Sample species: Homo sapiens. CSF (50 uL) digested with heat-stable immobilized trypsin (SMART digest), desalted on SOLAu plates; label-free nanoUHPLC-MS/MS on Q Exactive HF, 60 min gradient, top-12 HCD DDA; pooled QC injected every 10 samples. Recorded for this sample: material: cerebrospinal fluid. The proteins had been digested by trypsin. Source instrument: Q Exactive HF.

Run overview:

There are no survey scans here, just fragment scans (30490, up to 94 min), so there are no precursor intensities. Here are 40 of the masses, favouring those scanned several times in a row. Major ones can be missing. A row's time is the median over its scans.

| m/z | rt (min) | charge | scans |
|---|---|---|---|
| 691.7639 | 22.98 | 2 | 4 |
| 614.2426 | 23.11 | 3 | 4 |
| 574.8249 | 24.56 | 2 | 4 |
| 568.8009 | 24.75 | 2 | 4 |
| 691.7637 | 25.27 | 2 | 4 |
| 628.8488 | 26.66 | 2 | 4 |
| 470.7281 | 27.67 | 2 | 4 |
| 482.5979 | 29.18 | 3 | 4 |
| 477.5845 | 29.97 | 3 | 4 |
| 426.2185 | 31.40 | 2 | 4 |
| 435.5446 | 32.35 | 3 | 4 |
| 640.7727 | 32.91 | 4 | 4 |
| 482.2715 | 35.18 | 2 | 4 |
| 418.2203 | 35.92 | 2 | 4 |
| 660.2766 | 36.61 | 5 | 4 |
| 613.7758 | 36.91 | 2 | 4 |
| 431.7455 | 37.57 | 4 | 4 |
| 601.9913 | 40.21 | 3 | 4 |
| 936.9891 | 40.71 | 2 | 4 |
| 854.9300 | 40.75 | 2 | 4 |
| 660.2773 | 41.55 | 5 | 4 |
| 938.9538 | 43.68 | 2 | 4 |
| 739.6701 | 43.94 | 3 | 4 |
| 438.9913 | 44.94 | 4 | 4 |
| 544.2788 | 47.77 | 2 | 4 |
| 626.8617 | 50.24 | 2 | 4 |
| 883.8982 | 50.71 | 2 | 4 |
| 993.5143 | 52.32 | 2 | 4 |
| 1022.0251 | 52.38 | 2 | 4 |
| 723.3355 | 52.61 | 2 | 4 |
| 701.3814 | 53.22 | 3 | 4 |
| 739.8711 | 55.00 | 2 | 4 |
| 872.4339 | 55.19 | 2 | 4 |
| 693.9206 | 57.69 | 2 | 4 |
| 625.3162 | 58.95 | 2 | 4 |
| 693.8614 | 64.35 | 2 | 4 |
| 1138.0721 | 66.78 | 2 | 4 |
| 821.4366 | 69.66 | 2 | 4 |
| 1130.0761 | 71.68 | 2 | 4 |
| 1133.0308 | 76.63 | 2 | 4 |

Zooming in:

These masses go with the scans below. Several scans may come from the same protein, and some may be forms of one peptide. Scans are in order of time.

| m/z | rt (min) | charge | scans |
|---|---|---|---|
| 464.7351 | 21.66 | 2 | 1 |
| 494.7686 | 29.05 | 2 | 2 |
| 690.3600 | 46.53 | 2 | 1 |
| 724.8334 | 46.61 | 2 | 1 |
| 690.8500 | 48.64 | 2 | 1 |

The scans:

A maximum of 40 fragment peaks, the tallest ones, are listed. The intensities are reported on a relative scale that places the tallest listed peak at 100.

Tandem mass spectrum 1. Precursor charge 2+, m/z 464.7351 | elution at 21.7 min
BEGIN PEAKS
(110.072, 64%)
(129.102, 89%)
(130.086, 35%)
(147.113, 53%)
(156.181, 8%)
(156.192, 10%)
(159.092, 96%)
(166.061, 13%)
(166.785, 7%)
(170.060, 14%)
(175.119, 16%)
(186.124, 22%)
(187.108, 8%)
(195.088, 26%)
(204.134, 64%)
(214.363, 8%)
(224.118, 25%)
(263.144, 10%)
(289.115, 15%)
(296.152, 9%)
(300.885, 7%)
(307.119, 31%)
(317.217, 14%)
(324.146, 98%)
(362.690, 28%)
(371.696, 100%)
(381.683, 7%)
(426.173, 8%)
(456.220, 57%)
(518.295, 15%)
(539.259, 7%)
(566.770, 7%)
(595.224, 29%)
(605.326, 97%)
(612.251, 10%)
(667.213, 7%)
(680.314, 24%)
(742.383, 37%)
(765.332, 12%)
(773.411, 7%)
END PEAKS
Peptide call: WHSSNLGK
How sure: 99%
Could also be: none close
Protein: ADAM DEC1 (ADAMDEC1, O15204)
Ion assignments: {"371.70": "y7^2", "324.15": "b2", "605.33": "y6", "159.09": "W immonium", "129.10": "y1-H2O", "110.07": "H immonium", "204.13": "y2", "456.22": "p-NH3^2", "147.11": "y1", "742.38": "y7", "130.09": "y1-NH3", "595.22": "b5-NH3", "362.69": "y7-H2O^2", "186.12": "y2-H2O", "289.12": "internal SSN", "518.30": "y5", "317.22": "y3", "765.33": "b7-NH3", "612.25": "b5", "296.15": "a2", "426.17": "internal HSSN", "187.11": "y2-NH3"}

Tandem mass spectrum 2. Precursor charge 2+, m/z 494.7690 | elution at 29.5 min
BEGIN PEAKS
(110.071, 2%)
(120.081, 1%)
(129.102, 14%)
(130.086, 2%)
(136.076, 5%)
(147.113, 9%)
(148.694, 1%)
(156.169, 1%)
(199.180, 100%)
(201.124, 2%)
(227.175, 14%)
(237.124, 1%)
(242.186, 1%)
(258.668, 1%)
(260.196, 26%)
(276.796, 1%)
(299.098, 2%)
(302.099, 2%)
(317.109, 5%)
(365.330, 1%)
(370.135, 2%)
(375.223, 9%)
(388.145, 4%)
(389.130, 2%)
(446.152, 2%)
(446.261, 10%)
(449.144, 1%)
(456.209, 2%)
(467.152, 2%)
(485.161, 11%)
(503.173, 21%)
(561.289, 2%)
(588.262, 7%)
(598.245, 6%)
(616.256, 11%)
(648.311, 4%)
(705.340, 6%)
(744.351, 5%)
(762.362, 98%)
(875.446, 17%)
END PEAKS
Peptide call: IIGGSDADIK
How sure: 99%
Could also be: none close
Protein: Complement C1s subcomponent (C1S, P09871)
Ion assignments: {"199.18": "a2", "762.36": "y8", "260.20": "y2", "875.45": "y9", "227.18": "b2", "129.10": "y1-H2O", "446.26": "y4", "375.22": "y3", "147.11": "y1", "705.34": "y7", "744.35": "y8-H2O", "317.11": "internal GGSD", "130.09": "y1-NH3", "389.13": "internal SDAD", "561.29": "y5", "302.10": "internal DAD", "242.19": "y2-H2O"}

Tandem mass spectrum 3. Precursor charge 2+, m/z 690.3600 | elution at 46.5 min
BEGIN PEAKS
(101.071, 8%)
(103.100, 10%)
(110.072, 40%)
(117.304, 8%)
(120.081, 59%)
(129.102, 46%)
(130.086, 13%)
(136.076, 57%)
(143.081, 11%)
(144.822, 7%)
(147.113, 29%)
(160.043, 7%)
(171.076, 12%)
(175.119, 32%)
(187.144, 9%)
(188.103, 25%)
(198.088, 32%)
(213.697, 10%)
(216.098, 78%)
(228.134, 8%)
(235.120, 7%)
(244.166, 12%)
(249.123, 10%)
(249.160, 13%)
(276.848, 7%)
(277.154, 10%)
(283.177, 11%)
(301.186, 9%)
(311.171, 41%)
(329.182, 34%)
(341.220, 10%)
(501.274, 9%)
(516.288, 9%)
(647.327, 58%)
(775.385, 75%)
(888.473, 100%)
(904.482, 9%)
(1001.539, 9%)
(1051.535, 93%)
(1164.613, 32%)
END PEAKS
Peptide call: NTLYLQMNNLR
How sure: 99%
Could also be: none close
Protein: Probable non-functional immunoglobulin heavy variable 3-38 (IGHV3-38, A0A0C4DH36)
Ion assignments: {"888.47": "y7", "1051.54": "y8", "216.10": "b2", "775.39": "y6", "647.33": "y5", "136.08": "Y immonium", "311.17": "b3-H2O", "329.18": "b3", "198.09": "b2-H2O", "175.12": "y1", "1164.61": "y9", "188.10": "a2", "249.16": "internal LY-CO", "277.15": "internal LY", "301.19": "a3", "516.29": "y4", "228.13": "internal NL", "101.07": "Q immonium"}

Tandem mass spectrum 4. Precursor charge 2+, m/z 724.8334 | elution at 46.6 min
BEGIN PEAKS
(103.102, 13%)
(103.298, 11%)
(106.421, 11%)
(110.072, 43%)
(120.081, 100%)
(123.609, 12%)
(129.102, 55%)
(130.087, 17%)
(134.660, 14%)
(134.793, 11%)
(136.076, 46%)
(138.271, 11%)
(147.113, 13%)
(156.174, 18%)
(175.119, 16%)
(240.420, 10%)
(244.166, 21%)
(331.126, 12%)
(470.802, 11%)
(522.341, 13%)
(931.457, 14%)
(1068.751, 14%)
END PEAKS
Peptide call: no reliable match

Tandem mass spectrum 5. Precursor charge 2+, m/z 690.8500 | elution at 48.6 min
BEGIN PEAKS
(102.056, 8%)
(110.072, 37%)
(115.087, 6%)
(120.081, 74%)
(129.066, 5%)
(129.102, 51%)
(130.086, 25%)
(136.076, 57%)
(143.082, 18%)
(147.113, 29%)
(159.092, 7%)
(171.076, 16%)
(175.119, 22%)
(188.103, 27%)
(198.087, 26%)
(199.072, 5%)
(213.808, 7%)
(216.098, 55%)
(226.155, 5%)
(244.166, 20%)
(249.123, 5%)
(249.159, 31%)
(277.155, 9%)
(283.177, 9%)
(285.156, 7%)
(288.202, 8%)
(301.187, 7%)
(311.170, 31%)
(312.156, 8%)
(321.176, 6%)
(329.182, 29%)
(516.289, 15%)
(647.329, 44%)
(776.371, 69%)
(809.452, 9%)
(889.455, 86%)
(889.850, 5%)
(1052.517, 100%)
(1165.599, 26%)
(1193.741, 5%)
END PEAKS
Against scan 3, this peptide measures about 0.98 Da heavier. The peaks in common include scan 3's b2, b3, y1, y4 and y5. Moved by the same mass: scan 3's y6 to 776.37, y7 to 889.46, y8 to 1052.52, y9 to 1165.60.
Peptide call: NTLYLQ[Deamidated]MNNLR
How sure: 99%
Could also be: none close
Protein: Probable non-functional immunoglobulin heavy variable 3-38 (IGHV3-38, A0A0C4DH36)
Ion assignments: {"1052.52": "y8", "889.46": "y7", "776.37": "y6", "136.08": "Y immonium", "216.10": "b2", "647.33": "y5", "249.16": "internal LY-CO", "311.17": "b3-H2O", "329.18": "b3", "188.10": "a2", "1165.60": "y9", "198.09": "b2-H2O", "175.12": "y1", "516.29": "y4", "277.16": "internal LY", "288.20": "y2", "312.16": "b3-NH3", "301.19": "a3", "199.07": "b2-NH3"}

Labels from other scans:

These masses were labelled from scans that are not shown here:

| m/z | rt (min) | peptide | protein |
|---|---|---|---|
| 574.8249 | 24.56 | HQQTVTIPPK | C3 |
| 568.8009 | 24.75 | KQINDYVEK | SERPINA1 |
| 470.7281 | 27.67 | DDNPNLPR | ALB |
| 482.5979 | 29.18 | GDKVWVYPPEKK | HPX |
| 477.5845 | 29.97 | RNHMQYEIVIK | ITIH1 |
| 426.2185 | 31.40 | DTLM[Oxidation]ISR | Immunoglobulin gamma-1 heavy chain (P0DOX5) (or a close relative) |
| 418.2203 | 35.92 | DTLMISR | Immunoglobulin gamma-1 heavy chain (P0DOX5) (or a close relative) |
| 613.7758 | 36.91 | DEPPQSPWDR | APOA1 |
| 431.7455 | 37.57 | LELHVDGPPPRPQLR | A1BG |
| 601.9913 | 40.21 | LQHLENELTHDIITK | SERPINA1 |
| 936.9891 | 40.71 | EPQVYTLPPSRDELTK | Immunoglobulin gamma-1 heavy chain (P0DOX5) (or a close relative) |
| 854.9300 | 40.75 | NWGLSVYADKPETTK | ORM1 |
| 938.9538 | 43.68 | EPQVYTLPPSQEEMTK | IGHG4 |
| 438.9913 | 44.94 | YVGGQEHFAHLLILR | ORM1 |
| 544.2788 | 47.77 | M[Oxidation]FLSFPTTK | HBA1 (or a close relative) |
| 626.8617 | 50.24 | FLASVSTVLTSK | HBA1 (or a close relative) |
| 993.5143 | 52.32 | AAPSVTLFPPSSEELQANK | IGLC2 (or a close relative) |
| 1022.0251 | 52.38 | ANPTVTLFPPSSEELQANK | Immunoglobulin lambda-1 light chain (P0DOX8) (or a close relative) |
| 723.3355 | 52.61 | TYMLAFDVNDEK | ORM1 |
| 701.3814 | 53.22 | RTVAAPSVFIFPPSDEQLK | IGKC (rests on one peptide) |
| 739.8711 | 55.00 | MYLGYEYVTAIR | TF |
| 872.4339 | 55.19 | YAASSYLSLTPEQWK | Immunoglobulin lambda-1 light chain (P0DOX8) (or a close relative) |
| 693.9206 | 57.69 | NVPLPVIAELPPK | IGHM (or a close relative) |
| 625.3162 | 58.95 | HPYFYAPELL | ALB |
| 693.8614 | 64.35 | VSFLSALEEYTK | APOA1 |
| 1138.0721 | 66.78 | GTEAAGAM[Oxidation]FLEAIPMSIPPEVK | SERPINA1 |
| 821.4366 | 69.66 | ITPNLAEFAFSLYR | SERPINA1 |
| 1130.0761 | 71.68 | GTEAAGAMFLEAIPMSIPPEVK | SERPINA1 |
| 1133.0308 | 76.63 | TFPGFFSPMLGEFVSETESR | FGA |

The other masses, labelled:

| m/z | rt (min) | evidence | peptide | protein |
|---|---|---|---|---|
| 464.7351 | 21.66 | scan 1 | WHSSNLGK | ADAMDEC1 |
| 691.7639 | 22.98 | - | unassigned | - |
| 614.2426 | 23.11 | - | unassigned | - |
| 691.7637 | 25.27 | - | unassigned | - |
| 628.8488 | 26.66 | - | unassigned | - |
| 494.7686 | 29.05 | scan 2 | IIGGSDADIK | C1S |
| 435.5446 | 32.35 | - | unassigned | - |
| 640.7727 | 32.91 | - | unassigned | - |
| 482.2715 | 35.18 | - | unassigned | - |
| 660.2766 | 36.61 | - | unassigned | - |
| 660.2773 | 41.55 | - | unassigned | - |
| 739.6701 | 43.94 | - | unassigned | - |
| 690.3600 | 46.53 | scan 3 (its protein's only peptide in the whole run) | NTLYLQMNNLR | IGHV3-38 (rests on one peptide) |
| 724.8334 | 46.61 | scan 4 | unassigned | - |
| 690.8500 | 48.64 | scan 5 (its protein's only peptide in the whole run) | NTLYLQ[Deamidated]MNNLR | IGHV3-38 (rests on one peptide) |
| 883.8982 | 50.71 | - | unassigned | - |